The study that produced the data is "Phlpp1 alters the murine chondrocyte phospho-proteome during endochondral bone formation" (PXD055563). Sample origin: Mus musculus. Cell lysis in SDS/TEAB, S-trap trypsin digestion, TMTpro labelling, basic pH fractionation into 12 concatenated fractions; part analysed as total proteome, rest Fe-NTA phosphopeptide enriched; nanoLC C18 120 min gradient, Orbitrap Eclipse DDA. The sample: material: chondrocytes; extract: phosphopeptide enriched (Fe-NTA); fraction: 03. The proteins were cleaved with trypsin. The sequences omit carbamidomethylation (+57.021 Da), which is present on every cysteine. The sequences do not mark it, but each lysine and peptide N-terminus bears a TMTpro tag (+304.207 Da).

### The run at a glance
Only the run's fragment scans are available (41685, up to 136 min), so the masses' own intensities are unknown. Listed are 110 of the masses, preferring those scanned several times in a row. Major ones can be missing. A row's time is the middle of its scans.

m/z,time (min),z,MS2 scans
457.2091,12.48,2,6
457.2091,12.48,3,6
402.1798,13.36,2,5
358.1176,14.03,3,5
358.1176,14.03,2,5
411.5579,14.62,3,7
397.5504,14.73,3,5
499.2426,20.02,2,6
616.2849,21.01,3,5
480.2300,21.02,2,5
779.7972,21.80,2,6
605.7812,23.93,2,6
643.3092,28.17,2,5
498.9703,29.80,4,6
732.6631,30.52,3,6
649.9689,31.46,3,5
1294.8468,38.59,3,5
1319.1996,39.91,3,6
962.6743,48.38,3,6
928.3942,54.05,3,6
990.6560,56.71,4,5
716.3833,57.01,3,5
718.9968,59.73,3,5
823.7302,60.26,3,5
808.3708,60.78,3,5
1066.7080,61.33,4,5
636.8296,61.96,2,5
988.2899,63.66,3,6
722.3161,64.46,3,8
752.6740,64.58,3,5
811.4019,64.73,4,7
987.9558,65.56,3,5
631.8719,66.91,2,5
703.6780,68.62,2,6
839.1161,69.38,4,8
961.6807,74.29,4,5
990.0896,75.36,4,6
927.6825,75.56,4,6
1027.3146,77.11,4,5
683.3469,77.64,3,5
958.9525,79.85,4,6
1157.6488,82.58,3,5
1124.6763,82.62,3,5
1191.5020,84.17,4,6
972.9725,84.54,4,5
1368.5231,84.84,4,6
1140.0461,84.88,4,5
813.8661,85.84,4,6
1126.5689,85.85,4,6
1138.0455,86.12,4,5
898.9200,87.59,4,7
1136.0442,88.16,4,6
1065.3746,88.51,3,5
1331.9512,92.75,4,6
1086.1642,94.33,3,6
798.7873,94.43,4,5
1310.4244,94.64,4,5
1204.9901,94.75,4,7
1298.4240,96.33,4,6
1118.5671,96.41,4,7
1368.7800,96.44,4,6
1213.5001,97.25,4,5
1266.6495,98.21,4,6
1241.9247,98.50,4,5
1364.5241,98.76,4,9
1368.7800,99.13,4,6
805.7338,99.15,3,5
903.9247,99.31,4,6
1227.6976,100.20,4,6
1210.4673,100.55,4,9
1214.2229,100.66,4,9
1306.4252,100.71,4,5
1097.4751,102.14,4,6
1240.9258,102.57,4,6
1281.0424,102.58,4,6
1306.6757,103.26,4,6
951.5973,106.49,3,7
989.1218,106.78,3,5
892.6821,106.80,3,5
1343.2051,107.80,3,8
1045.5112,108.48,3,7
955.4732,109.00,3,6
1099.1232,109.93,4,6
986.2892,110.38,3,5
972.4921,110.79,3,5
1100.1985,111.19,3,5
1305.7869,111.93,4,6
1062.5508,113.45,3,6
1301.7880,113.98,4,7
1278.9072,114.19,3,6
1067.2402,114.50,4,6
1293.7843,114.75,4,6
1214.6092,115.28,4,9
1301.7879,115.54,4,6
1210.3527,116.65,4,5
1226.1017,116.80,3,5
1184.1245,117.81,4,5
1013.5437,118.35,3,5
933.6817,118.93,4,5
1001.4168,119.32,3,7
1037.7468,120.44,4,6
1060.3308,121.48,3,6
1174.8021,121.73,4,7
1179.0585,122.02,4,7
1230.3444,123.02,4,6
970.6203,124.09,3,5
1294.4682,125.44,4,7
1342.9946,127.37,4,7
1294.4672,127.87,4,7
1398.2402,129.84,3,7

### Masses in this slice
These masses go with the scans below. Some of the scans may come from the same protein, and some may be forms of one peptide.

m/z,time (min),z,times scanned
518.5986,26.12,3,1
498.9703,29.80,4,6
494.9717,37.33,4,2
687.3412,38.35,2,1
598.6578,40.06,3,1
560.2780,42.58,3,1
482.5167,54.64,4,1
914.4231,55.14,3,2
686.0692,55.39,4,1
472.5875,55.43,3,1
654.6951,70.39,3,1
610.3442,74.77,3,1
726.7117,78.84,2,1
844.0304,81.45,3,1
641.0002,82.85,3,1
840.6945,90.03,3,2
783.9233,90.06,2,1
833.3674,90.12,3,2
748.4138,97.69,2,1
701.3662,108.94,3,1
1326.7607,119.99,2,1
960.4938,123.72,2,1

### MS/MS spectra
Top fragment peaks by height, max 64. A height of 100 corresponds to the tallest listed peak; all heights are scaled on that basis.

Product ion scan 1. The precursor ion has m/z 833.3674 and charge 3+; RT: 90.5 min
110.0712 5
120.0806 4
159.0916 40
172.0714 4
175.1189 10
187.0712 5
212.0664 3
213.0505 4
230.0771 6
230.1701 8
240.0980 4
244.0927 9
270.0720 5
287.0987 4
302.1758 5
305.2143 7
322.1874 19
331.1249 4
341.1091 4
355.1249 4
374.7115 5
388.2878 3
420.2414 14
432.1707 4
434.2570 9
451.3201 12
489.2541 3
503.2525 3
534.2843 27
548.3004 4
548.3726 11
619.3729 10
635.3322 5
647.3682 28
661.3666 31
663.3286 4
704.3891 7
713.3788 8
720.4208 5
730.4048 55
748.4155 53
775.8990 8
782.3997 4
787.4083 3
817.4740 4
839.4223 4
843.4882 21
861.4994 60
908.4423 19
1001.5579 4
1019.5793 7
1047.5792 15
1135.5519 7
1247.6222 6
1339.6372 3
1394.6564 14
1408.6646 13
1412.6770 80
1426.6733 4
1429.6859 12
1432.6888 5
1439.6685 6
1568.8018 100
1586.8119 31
Peak assignments: 861.50 -> b5, 730.40 -> b4-H2O, 748.42 -> b4, 159.09 -> immonium W, 647.37 -> b3, 534.28 -> b2, 843.49 -> b5-H2O, 1047.58 -> b6, 420.24 -> b1, 619.37 -> a3, 244.09 -> GGE internal, 1019.58 -> a6, 305.21 -> tag ion, 230.08 -> y2-NH3, 720.42 -> a4, 287.10 -> y3-NH3, 331.12 -> SDQ internal, 432.17 -> TSDQ internal
Potential peptides:
#1 DNLTLWTSDQQDDDGGEGNN 0.90

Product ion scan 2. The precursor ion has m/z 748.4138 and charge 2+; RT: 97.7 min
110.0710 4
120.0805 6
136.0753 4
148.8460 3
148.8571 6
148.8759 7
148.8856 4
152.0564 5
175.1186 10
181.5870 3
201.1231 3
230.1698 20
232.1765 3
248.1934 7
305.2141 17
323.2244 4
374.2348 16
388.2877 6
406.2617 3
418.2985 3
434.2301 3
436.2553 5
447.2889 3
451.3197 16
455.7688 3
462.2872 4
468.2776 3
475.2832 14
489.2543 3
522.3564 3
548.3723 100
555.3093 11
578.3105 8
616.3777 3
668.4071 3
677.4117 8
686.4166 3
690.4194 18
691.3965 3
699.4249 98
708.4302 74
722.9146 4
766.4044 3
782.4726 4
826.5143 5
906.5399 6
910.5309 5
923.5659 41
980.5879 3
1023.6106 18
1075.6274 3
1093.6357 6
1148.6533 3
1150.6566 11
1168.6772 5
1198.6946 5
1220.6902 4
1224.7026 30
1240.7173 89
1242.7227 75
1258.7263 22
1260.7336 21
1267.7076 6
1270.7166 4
Peak assignments: 699.42 -> parent-H3PO4^2, 923.57 -> y8, 1023.61 -> b7-H3PO4, 305.21 -> tag ion, 475.28 -> b2-H3PO4, 175.12 -> y1, 906.54 -> y8-NH3, 826.51 -> y7, 436.26 -> PPLQ internal, 910.53 -> b6-H3PO4, 782.47 -> b5-H3PO4, 462.29 -> y8^2, 616.38 -> y5
Potential peptides:
#1 S(ph)TPPLQLLSR 0.90
#2 ST(ph)PPLQLLSR 0.05

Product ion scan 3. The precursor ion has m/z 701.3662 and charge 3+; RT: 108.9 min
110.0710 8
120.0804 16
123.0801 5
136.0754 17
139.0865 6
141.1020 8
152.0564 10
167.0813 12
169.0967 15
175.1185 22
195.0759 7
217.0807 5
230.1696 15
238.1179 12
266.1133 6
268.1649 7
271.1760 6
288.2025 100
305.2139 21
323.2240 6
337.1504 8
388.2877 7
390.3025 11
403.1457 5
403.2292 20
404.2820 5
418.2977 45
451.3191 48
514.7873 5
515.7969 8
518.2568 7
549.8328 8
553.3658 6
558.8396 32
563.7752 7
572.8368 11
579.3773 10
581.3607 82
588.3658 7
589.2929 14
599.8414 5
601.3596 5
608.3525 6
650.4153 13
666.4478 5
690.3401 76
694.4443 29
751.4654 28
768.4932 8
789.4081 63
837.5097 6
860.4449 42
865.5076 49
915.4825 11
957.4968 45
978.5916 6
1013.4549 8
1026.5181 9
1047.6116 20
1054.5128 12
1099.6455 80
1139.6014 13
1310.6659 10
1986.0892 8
Peak assignments: 288.20 -> y2, 581.36 -> b2, 690.34 -> y6, 789.41 -> y7, 865.51 -> b5, 418.30 -> b1, 957.50 -> y9, 860.44 -> y8, 694.44 -> b3, 751.47 -> b4, 175.12 -> y1, 305.21 -> tag ion, 403.23 -> y3, 1047.61 -> b7-H3PO4, 136.08 -> immonium Y, 169.10 -> PA internal, 589.29 -> y5, 1139.60 -> y11-H3PO4, 390.30 -> a1, 1310.67 -> y13-H3PO4, 1026.52 -> y10-H3PO4, 141.10 -> PA-CO internal, 268.16 -> PAV internal, 518.26 -> y4, 837.51 -> a5, 978.59 -> b6, 271.18 -> y2-NH3, 553.37 -> a2, 666.45 -> a3, 403.15 -> TADD internal
Potential peptides:
#1 LYIGNLS(ph)PAVTADDLR 0.99

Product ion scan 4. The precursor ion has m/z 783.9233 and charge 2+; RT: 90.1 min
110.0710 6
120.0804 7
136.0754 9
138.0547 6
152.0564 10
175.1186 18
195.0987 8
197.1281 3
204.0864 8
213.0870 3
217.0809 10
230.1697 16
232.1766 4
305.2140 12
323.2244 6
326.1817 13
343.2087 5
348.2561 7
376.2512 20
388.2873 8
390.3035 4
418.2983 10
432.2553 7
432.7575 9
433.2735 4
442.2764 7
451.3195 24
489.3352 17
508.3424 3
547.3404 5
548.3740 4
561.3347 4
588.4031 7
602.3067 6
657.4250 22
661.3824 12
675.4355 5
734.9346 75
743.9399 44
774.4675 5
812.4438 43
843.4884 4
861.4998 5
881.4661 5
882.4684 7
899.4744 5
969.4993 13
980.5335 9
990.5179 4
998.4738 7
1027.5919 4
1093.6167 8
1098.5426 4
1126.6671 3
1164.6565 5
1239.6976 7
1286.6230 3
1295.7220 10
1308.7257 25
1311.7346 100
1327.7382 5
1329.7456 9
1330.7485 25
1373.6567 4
Peak assignments: 734.93 -> parent-H3PO4^2, 812.44 -> y7, 657.43 -> b4-H3PO4, 376.25 -> b1, 175.12 -> y1, 489.34 -> b2, 326.18 -> y3-NH3, 305.21 -> tag ion, 980.53 -> y9-H3PO4, 1093.62 -> y10-H3PO4, 442.28 -> y4, 348.26 -> a1, 588.40 -> b3, 602.31 -> y5, 881.47 -> y8-H3PO4, 343.21 -> y3, 1027.59 -> b7-H3PO4, 1126.67 -> b8-H3PO4
Potential peptides:
#1 ALVS(ph)PLCVPAR 0.99

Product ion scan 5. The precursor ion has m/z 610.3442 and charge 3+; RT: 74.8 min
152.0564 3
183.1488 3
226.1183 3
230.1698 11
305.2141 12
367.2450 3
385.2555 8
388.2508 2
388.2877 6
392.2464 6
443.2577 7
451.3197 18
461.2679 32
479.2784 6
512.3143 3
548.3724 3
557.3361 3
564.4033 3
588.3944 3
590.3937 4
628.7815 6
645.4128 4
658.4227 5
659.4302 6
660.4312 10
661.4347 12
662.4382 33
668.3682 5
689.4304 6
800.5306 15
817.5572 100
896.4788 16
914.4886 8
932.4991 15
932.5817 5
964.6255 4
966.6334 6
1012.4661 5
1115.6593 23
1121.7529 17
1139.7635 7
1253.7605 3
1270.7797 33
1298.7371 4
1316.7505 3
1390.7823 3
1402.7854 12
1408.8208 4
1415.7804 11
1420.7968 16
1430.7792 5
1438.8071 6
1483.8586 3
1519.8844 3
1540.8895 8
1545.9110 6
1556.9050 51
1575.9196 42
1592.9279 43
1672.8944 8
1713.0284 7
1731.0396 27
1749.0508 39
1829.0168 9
Peak assignments: 817.56 -> y4, 1270.78 -> y8, 461.27 -> b2-H3PO4, 451.32 -> y1, 800.53 -> y4-NH3, 305.21 -> tag ion, 1829.02 -> parent, 914.49 -> b6-H3PO4, 392.25 -> b1, 1012.47 -> b6, 932.58 -> y5, 590.39 -> y2-NH3, 1253.76 -> y8-NH3, 367.25 -> PLR internal
Potential peptides:
#1 SS(ph)PQLDPLRK 0.99

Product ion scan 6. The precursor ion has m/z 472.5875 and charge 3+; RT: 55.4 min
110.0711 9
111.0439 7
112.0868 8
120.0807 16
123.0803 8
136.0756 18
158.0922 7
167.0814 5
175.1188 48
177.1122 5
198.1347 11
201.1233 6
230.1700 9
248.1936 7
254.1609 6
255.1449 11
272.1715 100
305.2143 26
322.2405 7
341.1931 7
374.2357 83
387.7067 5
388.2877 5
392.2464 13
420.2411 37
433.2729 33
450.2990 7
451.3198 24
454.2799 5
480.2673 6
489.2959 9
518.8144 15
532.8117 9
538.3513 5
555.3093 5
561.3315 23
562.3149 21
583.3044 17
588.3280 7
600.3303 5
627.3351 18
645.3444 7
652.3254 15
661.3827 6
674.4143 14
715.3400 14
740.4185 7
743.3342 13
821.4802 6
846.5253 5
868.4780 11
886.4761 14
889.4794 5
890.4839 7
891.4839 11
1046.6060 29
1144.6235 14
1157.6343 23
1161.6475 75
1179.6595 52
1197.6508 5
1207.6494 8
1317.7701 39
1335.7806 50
Peak assignments: 272.17 -> y2, 175.12 -> y1, 433.27 -> b1, 1046.61 -> b6-H3PO4, 305.21 -> tag ion, 561.33 -> b2, 120.08 -> immonium F, 674.41 -> b3, 255.14 -> y2-NH3, 489.30 -> b5^2, 112.09 -> immonium R-NH3, 341.19 -> y3-H3PO4, 158.09 -> y1-NH3, 821.48 -> b4, 254.16 -> y2-H2O
Potential peptides:
#1 QQLFRS(ph)PR 0.99

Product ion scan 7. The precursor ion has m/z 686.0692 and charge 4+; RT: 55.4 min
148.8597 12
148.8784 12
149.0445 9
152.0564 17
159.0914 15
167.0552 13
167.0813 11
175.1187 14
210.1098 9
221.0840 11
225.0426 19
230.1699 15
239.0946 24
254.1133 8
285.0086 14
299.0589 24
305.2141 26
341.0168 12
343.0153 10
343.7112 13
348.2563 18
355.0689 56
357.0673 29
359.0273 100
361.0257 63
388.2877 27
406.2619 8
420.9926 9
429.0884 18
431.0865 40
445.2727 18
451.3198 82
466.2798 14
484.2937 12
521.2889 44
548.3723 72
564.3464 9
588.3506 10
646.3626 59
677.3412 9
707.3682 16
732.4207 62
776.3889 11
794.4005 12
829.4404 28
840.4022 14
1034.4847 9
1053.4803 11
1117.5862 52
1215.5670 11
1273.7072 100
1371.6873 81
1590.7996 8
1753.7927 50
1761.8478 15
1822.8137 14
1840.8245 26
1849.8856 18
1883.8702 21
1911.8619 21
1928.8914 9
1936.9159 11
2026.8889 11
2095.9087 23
Peak assignments: 451.32 -> y1, 548.37 -> y2, 732.42 -> y4-H3PO4, 1753.79 -> b14, 521.29 -> b2, 305.21 -> tag ion, 1840.82 -> b15, 2095.91 -> b18-H3PO4, 1911.86 -> b16, 1883.87 -> a16, 1849.89 -> y16-H3PO4, 707.37 -> b3, 159.09 -> immonium W, 1822.81 -> b15-H2O, 794.40 -> b4, 2026.89 -> b17, 1936.92 -> y17-H3PO4, 776.39 -> b4-H2O, 1053.48 -> b7, 406.26 -> b1, 1590.80 -> y13-H3PO4
Potential peptides:
#1 TDWSSGDASRPSSDSADS(ph)PK 0.98

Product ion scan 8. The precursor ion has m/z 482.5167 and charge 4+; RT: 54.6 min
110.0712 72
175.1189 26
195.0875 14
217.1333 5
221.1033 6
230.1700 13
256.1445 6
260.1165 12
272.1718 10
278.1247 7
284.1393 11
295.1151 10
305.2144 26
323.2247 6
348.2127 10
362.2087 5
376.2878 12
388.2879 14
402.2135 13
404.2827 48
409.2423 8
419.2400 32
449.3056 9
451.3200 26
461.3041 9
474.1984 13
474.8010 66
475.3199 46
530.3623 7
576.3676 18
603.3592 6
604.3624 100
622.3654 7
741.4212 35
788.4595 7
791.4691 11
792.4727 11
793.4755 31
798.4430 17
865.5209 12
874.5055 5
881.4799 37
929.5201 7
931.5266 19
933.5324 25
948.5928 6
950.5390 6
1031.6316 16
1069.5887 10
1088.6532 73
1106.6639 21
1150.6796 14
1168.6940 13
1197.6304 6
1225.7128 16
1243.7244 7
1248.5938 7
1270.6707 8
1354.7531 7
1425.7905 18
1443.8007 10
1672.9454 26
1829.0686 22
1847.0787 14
Peak assignments: 604.36 -> b3, 1088.65 -> y7-H3PO4, 110.07 -> immonium H, 474.80 -> y5^2, 404.28 -> b1, 475.32 -> b2, 881.48 -> b6-H3PO4, 741.42 -> b4, 419.24 -> y3, 305.21 -> tag ion, 175.12 -> y1, 576.37 -> a3, 1425.79 -> y10-H3PO4, 798.44 -> b5, 1225.71 -> y8-H3PO4, 1031.63 -> y6-H3PO4, 195.09 -> HG internal, 402.21 -> y3-NH3, 376.29 -> a1, 1354.75 -> y9-H3PO4, 530.36 -> PK internal, 948.59 -> y5, 362.21 -> b4-H2O^2
Potential peptides:
#1 VAEHGT(ph)PKPFR 0.99

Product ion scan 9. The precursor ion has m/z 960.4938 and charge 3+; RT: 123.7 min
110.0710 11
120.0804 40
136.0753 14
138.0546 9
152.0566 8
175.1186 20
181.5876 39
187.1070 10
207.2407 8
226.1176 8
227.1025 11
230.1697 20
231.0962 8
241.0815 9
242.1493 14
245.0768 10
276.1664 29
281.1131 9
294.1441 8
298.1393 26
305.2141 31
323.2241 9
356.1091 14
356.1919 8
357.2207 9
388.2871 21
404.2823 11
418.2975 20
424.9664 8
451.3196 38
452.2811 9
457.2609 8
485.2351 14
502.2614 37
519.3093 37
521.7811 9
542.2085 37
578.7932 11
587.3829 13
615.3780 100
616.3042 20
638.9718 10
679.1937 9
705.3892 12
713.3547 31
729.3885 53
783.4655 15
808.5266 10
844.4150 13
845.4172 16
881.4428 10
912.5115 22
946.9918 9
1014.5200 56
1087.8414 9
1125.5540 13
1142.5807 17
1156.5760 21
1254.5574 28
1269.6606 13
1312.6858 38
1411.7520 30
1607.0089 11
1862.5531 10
Peak assignments: 615.38 -> b3-H3PO4, 1014.52 -> y9, 729.39 -> y6, 1312.69 -> y12, 542.21 -> PAEED internal, 502.26 -> y4, 305.21 -> tag ion, 713.35 -> b3, 1411.75 -> y13, 276.17 -> y2, 1254.56 -> b8, 298.14 -> PAE internal, 912.51 -> b6-H3PO4, 1156.58 -> b8-H3PO4, 418.30 -> b1, 175.12 -> y1, 616.30 -> y5, 1142.58 -> y10, 845.42 -> y7 M+1, 783.47 -> b5-H3PO4, 242.15 -> LQ internal, 485.24 -> y4-NH3, 1125.55 -> y10-NH3, 844.42 -> y7, 1269.66 -> b9-H3PO4, 227.10 -> PE internal, 881.44 -> b5, 245.08 -> ED internal, 226.12 -> QP internal, 356.19 -> y6-H2O^2, 231.10 -> ET internal
Potential peptides:
#1 LS(ph)QPAEEDLVVGLQGLDLNPETR at M+2 0.99

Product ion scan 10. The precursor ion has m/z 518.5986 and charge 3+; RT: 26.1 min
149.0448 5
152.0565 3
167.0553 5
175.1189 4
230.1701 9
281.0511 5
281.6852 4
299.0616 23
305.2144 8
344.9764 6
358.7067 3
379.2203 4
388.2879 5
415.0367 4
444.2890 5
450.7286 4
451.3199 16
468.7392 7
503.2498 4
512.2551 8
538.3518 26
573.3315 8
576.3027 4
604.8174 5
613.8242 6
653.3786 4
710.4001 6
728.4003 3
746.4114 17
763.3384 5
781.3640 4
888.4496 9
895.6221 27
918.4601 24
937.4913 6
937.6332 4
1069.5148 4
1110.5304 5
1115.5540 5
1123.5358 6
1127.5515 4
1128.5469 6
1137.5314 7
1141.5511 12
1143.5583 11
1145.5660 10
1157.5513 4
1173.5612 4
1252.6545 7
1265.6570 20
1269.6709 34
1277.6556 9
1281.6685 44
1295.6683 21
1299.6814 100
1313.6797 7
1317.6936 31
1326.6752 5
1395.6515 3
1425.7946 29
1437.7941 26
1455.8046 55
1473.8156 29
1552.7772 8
Peak assignments: 538.35 -> y2, 918.46 -> b6-H3PO4, 746.41 -> b4-H3PO4, 451.32 -> y1, 305.21 -> tag ion, 573.33 -> b2-NH3, 710.40 -> y4, 503.25 -> b7-H3PO4^2, 653.38 -> y3
Potential peptides:
#1 RESS(ph)GDSK 0.65
#2 RES(ph)SGDSK 0.25

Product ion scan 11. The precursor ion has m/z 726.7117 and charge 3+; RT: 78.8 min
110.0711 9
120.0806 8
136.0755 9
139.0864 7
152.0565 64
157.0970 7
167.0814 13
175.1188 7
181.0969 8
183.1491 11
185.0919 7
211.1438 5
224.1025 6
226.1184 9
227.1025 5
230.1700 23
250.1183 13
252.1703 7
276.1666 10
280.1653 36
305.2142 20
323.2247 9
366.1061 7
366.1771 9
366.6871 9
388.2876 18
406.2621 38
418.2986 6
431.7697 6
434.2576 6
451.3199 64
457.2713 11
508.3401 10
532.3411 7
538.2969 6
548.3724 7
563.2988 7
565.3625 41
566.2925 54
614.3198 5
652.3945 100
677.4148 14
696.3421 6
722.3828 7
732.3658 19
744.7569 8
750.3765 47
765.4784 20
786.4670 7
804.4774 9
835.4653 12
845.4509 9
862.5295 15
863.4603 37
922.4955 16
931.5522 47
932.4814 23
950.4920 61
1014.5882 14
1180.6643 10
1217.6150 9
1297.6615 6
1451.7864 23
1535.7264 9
Peak assignments: 652.39 -> y3, 451.32 -> y1, 950.49 -> b6, 566.29 -> b2, 750.38 -> b4, 931.55 -> y6-H3PO4, 565.36 -> y2, 406.26 -> b1, 863.46 -> b5, 932.48 -> b6-H2O, 765.48 -> y4, 305.21 -> tag ion, 732.37 -> b4-H2O, 922.50 -> a6, 862.53 -> y5, 167.08 -> PS-H2O internal, 835.47 -> a5, 183.15 -> PL-CO internal, 1217.62 -> b9-H3PO4, 845.45 -> b5-H2O, 722.38 -> a4, 185.09 -> PS internal, 366.11 -> PTS(ph) internal, 157.10 -> PS-CO internal, 431.77 -> y5^2, 538.30 -> a2, 614.32 -> y8^2, 211.14 -> PL internal
Potential peptides:
#1 TCPSLSPTS(ph)PLSNK at M+1 0.95
#2 TCPSLSPT(ph)SPLSNK at M+1 0.05

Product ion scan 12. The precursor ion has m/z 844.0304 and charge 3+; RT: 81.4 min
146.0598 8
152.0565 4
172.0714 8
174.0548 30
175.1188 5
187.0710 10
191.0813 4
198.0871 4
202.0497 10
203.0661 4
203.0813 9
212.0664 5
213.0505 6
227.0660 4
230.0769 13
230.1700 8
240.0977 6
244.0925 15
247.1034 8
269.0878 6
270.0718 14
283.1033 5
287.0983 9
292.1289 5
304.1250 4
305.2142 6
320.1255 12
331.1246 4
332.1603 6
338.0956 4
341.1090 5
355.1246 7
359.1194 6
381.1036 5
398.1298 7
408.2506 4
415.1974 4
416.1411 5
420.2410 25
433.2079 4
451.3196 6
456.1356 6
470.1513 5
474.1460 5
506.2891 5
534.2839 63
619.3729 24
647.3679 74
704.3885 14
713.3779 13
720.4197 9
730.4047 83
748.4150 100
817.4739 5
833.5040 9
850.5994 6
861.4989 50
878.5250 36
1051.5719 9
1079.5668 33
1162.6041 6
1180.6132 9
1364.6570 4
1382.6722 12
Against scan 1, the neutral mass is about 31.99 Da heavier. Shared peaks include scan 1's b1, b2, b3, b4 and b5. Shifted by that mass: that scan's b6 to 1079.57.
Peak assignments: 748.42 -> b4, 730.40 -> b4-H2O, 647.37 -> b3, 534.28 -> b2, 861.50 -> b5, 1079.57 -> b6, 420.24 -> b1, 619.37 -> a3, 244.09 -> DQ internal, 230.08 -> y2-NH3, 1382.67 -> b9, 320.13 -> W(diox)T internal, 187.07 -> GE internal, 287.10 -> y3-NH3, 833.50 -> a5, 1180.61 -> b7, 720.42 -> a4, 1051.57 -> a6, 247.10 -> y2, 172.07 -> GN internal, 305.21 -> tag ion, 359.12 -> QDD internal, 1162.60 -> b7-H2O, 332.16 -> LW(diox) internal, 506.29 -> a2, 292.13 -> W(diox)T-CO internal, 474.15 -> QDDD internal, 416.14 -> y4-NH3, 331.12 -> SDQ internal, 203.07 -> SD internal, 1364.66 -> b9-H2O, 304.13 -> y3, 433.21 -> TLW(diox) internal, 415.20 -> TLW(diox)-H2O internal
Potential peptides:
#1 DNLTLW(diox)TSDQQDDDGGEGNN 0.90

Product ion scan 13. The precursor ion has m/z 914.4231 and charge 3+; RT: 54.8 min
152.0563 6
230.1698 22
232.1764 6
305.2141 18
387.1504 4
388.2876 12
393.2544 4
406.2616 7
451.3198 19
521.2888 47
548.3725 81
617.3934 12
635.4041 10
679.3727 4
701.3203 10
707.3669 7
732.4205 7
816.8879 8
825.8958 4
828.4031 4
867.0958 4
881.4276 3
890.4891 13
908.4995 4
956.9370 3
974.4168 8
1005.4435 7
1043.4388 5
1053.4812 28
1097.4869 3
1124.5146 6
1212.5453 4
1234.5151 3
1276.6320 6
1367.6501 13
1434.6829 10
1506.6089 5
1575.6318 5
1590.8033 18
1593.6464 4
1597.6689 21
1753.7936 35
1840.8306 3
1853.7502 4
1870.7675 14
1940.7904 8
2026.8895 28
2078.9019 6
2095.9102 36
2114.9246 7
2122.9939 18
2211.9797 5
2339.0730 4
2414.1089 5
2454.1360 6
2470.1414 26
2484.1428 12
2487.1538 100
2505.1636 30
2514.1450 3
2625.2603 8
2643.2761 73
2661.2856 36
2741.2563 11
Same neutral mass as scan 7, at another charge. Shared peaks include scan 7's b2, b3, b7, b14, b15, b17, y1 and y2.
Peak assignments: 548.37 -> y2, 521.29 -> b2, 2095.91 -> b18-H3PO4, 1753.79 -> b14, 2026.89 -> b17, 1053.48 -> b7, 451.32 -> y1, 2122.99 -> y18-H3PO4, 1590.80 -> y13-H3PO4, 305.21 -> tag ion, 890.49 -> y6-H3PO4, 1367.65 -> b10, 617.39 -> y3-H3PO4, 2741.26 -> parent, 406.26 -> b1, 732.42 -> y4-H3PO4, 707.37 -> b3, 1005.44 -> b17-NH3^2, 1124.51 -> b8, 1276.63 -> y10-H3PO4, 679.37 -> a3, 387.15 -> PSSD internal, 881.43 -> b5, 1840.83 -> b15
Potential peptides:
#1 TDWSSGDASRPSSDSADS(ph)PK 0.98

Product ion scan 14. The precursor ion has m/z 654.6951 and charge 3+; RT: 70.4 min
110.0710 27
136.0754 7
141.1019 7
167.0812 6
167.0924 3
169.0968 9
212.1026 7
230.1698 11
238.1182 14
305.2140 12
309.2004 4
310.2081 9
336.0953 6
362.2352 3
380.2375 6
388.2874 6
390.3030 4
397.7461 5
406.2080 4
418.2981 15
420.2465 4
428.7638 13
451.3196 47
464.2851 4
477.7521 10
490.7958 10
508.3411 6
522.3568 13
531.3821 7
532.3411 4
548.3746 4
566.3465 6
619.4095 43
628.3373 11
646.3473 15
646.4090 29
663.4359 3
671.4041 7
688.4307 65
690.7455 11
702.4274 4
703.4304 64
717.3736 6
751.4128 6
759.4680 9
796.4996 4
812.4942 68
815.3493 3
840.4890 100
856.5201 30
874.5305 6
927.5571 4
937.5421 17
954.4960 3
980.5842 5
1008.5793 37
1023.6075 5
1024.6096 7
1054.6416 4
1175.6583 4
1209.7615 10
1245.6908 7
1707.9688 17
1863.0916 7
Peak assignments: 840.49 -> b5, 812.49 -> a5, 688.43 -> y4-H3PO4, 703.43 -> b4, 451.32 -> y1, 619.41 -> y3, 1008.58 -> b7, 856.52 -> y6-H3PO4, 646.41 -> b3, 110.07 -> immonium H, 937.54 -> b6, 418.30 -> b1, 522.36 -> y2, 428.76 -> y6-H3PO4^2, 305.21 -> tag ion, 477.75 -> y6^2, 169.10 -> PA internal, 310.21 -> y3^2, 759.47 -> y5-H3PO4, 141.10 -> PA-CO internal, 1245.69 -> b10-H3PO4, 1024.61 -> y8-H3PO4, 531.38 -> b2, 336.10 -> PAS(ph) internal, 380.24 -> y5-H3PO4^2, 980.58 -> a7, 464.29 -> y7-H3PO4^2, 927.56 -> y7-H3PO4, 390.30 -> a1, 954.50 -> y6
Potential peptides:
#1 LLDGHPAPAS(ph)PAK 0.99

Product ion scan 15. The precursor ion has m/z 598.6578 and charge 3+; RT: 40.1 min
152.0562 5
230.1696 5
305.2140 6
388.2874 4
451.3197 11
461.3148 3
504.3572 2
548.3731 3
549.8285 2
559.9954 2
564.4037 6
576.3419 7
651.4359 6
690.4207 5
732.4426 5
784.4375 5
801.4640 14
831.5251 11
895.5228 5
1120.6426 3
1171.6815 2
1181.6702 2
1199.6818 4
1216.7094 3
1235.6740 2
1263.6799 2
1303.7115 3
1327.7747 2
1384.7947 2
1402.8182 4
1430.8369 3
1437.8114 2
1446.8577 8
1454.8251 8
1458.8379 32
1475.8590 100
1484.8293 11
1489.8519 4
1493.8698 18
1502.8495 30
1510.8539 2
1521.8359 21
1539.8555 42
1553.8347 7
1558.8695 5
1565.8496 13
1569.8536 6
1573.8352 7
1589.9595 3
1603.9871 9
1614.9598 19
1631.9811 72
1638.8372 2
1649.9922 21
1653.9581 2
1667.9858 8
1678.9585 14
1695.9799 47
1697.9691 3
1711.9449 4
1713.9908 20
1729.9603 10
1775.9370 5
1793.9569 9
Peak assignments: 801.46 -> b4-H3PO4, 451.32 -> y1, 831.53 -> y5-CH4SO, 1793.96 -> parent, 576.34 -> b2, 651.44 -> y3, 564.40 -> y2, 305.21 -> tag ion, 895.52 -> y5, 732.44 -> b3, 1120.64 -> y7-H3PO4, 461.31 -> b1, 1235.67 -> y8-H3PO4
Potential peptides:
#1 RDRS(ph)PM(ox)SLK 0.90

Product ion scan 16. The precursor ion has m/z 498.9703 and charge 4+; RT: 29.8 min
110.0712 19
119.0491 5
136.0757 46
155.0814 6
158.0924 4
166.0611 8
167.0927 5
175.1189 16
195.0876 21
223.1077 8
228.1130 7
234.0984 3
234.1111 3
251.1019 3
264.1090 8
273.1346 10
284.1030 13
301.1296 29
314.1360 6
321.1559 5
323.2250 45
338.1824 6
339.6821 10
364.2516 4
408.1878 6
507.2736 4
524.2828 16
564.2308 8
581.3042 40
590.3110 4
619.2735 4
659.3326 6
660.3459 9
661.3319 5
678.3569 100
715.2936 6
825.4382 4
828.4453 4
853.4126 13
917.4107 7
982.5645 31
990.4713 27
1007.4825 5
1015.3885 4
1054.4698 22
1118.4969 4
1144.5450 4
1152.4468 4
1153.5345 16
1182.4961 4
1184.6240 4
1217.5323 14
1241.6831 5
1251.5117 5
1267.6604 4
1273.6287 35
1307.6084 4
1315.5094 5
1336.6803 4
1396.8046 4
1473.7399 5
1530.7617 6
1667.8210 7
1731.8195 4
Peak assignments: 678.36 -> y6, 136.08 -> immonium Y, 581.30 -> y5, 110.07 -> immonium H, 524.28 -> y4, 175.12 -> y1, 1217.53 -> b8-H3PO4, 339.68 -> y6^2, 660.35 -> y6-H2O, 338.18 -> y2, 408.19 -> y3-NH3, 1315.51 -> b8, 321.16 -> y2-NH3, 1251.51 -> b8-CH4SO, 661.33 -> y6-NH3, 158.09 -> y1-NH3
Potential peptides:
#1 YHGHS(ph)M(ox)SDPGVSYR 0.50
#2 YHGHSM(ox)S(ph)DPGVSYR 0.35

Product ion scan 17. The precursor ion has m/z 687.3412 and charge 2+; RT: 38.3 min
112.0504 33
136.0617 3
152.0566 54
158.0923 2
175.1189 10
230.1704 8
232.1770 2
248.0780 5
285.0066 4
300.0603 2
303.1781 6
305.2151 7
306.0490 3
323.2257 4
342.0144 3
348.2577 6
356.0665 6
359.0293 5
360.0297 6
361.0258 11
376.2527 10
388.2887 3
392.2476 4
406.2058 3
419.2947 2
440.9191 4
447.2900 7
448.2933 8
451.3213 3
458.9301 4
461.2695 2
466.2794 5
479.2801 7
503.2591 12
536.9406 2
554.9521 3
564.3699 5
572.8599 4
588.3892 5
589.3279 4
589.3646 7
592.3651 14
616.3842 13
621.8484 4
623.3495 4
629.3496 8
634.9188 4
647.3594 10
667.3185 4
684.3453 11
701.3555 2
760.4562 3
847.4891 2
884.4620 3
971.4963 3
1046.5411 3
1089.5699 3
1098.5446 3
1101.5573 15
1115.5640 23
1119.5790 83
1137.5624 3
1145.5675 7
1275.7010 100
Peak assignments: 592.37 -> b3, 684.35 -> y7-H3PO4, 175.12 -> y1, 479.28 -> b2, 305.22 -> tag ion, 303.18 -> y2, 564.37 -> a3, 392.25 -> b1, 884.46 -> y9-H3PO4, 760.46 -> b5, 158.09 -> y1-NH3, 847.49 -> b6, 461.27 -> b2-H2O
Potential peptides:
#1 SSIPASGS(ph)QR 0.85
#2 SSIPAS(ph)GSQR 0.05

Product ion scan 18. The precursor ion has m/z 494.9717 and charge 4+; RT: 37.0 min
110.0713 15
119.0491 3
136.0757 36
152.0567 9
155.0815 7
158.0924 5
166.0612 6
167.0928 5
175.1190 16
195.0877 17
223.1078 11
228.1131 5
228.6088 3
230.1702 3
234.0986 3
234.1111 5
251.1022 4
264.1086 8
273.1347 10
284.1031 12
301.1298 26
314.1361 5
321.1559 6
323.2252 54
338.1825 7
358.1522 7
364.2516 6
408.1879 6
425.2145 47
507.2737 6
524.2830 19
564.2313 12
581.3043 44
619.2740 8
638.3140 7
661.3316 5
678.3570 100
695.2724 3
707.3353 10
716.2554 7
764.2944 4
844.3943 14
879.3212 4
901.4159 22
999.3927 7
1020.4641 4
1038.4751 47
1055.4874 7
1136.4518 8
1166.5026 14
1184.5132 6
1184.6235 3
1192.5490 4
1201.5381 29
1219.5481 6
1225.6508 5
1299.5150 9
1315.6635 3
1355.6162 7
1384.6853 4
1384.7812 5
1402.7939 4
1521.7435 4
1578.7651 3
Peak assignments: 678.36 -> y6, 425.21 -> y3, 581.30 -> y5, 136.08 -> immonium Y, 1201.54 -> b8-H3PO4, 524.28 -> y4, 195.09 -> HG internal, 175.12 -> y1, 110.07 -> immonium H, 223.11 -> SY-CO internal, 1299.52 -> b8, 1355.62 -> b10-H3PO4, 338.18 -> y2, 155.08 -> PG internal, 408.19 -> y3-NH3, 321.16 -> y2-NH3, 167.09 -> HG-CO internal, 158.09 -> y1-NH3, 661.33 -> y6-NH3, 251.10 -> SY internal
Potential peptides:
#1 YHGHS(ph)MSDPGVSYR 0.50
#2 YHGHSMS(ph)DPGVSYR 0.35

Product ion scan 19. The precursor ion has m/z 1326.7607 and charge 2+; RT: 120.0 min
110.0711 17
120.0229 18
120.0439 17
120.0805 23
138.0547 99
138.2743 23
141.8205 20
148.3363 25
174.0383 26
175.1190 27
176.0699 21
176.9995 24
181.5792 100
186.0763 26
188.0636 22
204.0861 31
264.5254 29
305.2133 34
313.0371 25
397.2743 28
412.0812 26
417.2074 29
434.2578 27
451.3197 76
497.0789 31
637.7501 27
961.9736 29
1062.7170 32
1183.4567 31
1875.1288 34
Peak assignments: no assignments
Potential peptides: none found

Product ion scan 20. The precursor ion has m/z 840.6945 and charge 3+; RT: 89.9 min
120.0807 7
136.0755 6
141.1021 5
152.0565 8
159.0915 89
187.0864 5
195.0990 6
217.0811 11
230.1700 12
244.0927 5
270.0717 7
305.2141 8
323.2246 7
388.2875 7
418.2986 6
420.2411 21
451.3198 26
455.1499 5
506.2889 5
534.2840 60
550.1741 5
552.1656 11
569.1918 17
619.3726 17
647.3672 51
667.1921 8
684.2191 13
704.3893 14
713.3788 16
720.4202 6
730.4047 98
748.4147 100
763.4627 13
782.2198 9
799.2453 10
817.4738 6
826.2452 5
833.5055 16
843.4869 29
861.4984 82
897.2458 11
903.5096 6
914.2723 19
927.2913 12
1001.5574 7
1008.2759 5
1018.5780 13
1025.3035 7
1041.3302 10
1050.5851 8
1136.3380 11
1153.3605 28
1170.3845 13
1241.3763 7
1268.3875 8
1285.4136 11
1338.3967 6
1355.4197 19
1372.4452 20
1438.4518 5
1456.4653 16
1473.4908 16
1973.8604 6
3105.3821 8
Against scan 1, the neutral mass is about 21.98 Da heavier. Shared peaks include that scan's b1, b2, b3, b4 and b5.
Peak assignments: 748.41 -> b4, 730.40 -> b4-H2O, 159.09 -> immonium W, 861.50 -> b5, 534.28 -> b2, 647.37 -> b3, 843.49 -> b5-H2O, 1153.36 -> y11-NH3, 420.24 -> b1, 1372.45 -> y13, 1355.42 -> y13-NH3, 914.27 -> y9, 619.37 -> a3, 1473.49 -> y14, 1456.47 -> y14-NH3, 833.51 -> a5, 1170.38 -> y11, 684.22 -> y7, 1285.41 -> y12, 897.25 -> y9-NH3, 799.25 -> y8, 782.22 -> y8-NH3, 667.19 -> y7-NH3, 305.21 -> tag ion, 1268.39 -> y12-NH3, 1025.30 -> y10-NH3, 1973.86 -> b14, 720.42 -> a4, 506.29 -> a2, 244.09 -> DQ internal
Potential peptides:
#1 DNLTLWTSDQQDDDGGEGNN with a sodium ion in place of a proton (+21.982 Da) (unlocalised) 0.90

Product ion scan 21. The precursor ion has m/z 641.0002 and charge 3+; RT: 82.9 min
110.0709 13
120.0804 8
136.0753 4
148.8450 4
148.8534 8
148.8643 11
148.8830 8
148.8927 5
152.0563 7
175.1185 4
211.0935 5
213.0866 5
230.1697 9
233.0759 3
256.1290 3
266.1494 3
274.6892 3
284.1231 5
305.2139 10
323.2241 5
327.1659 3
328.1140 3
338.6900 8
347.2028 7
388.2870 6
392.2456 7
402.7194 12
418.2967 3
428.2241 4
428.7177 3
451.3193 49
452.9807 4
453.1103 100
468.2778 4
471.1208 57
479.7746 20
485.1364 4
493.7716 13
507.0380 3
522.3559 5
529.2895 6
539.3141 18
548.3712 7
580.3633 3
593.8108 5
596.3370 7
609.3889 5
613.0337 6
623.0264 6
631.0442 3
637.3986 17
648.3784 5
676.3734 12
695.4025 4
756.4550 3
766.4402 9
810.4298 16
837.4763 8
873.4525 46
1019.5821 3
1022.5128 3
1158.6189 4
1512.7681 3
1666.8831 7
Peak assignments: 451.32 -> y1, 873.45 -> b5-H3PO4, 539.31 -> b2, 637.40 -> y2, 493.77 -> b6-H3PO4^2, 110.07 -> immonium H, 676.37 -> b3, 402.72 -> b4^2, 305.21 -> tag ion, 766.44 -> y3, 837.48 -> y4, 338.69 -> b3^2, 120.08 -> immonium F, 392.25 -> b1, 529.29 -> b7-H3PO4^2, 593.81 -> b8-H3PO4^2, 648.38 -> a3, 1019.58 -> y6-H3PO4
Potential peptides:
#1 SFHQS(ph)LAEWK 0.99

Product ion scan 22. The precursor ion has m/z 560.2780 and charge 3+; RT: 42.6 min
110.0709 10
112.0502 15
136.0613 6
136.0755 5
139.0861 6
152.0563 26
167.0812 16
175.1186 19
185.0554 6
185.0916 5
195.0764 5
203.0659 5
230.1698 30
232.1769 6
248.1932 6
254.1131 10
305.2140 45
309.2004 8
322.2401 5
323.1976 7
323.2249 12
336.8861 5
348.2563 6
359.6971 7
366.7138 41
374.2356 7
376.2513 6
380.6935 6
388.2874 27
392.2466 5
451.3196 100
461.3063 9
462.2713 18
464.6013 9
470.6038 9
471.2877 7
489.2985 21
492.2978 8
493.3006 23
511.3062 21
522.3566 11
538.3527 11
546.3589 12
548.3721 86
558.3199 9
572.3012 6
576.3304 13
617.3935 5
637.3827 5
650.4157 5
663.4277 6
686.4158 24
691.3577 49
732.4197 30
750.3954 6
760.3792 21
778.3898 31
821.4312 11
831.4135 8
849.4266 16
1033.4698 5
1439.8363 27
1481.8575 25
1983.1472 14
Against scan 13, the neutral mass is about 1062.44 Da lighter. Shared peaks include that scan's y1 and y2. Moved by the same mass: scan 13's b14 to 691.36 (b4 here), b15 to 778.39 (b5 here).
Peak assignments: 451.32 -> y1, 548.37 -> y2, 691.36 -> b4, 305.21 -> tag ion, 366.71 -> y4-H3PO4^2, 778.39 -> b5, 732.42 -> y4-H3PO4, 760.38 -> b5-H2O, 489.30 -> b2, 849.43 -> b6, 576.33 -> b3, 821.43 -> a6, 461.31 -> a2, 558.32 -> b3-H2O, 831.41 -> b6-H2O, 309.20 -> y3-H3PO4^2, 471.29 -> b2-H2O, 185.06 -> SD-H2O internal, 750.40 -> a5, 1033.47 -> b8-H3PO4, 203.07 -> SD internal, 617.39 -> y3-H3PO4
Potential peptides:
#1 PSSDSADS(ph)PK 0.98

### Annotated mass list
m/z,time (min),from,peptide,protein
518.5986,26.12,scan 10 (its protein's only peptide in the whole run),RESS(ph)GDSK (site uncertain),Eml1 (rests on one peptide)
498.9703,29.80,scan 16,YHGHS(ph)M(ox)SDPGVSYR (site uncertain),Pdha1
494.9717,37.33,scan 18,YHGHS(ph)MSDPGVSYR (site uncertain),Pdha1
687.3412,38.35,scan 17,SSIPASGS(ph)QR (site uncertain),Gtse1
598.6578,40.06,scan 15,RDRS(ph)PM(ox)SLK,Gtse1
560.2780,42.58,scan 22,PSSDSADS(ph)PK,Arhgef12
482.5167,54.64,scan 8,VAEHGT(ph)PKPFR,Arhgef12
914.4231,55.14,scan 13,TDWSSGDASRPSSDSADS(ph)PK,Arhgef12
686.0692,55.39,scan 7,TDWSSGDASRPSSDSADS(ph)PK,Arhgef12
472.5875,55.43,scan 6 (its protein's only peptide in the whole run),QQLFRS(ph)PR,Tmem201 (rests on one peptide)
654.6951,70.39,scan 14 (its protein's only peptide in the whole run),LLDGHPAPAS(ph)PAK,Tmem176b (rests on one peptide)
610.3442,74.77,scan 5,SS(ph)PQLDPLRK,Lsm14a
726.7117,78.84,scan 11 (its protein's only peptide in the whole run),TCPSLSPTS(ph)PLSNK at M+1 (site uncertain),Pias1 (rests on one peptide)
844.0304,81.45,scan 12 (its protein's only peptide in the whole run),DNLTLW(diox)TSDQQDDDGGEGNN,Ywhag (rests on one peptide)
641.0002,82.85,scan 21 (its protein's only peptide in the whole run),SFHQS(ph)LAEWK,Atp1b3 (rests on one peptide)
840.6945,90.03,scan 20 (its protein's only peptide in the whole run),"DNLTLWTSDQQDDDGGEGNN and a sodium ion in place of a proton (+21.982 Da), position not fixed by the fragments",Ywhag (rests on one peptide)
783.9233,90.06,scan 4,ALVS(ph)PLCVPAR,Gtse1
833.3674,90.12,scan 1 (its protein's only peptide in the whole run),DNLTLWTSDQQDDDGGEGNN,Ywhag (rests on one peptide)
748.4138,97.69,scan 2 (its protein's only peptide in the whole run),S(ph)TPPLQLLSR (site uncertain),Arhgef26 (rests on one peptide)
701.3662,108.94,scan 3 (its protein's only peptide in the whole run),LYIGNLS(ph)PAVTADDLR,Igf2bp2 (rests on one peptide)
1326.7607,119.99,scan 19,unassigned,-
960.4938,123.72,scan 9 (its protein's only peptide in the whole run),LS(ph)QPAEEDLVVGLQGLDLNPETR at M+2,Hdac6 (rests on one peptide)

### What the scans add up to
- Scans 4, 15 and 17: 3 peptides of G2 and S phase-expressed protein 1 (Gtse1, Q8R080). These scans cover residues 136-144, 339-348 and 538-548 of its 741 residues.
- Scans 7, 8, 13 and 22: 3 peptides of Rho guanine nucleotide exchange factor 12 (Arhgef12, Q8R4H2). These scans cover residues 292-311 and 731-741 of its 1543 residues.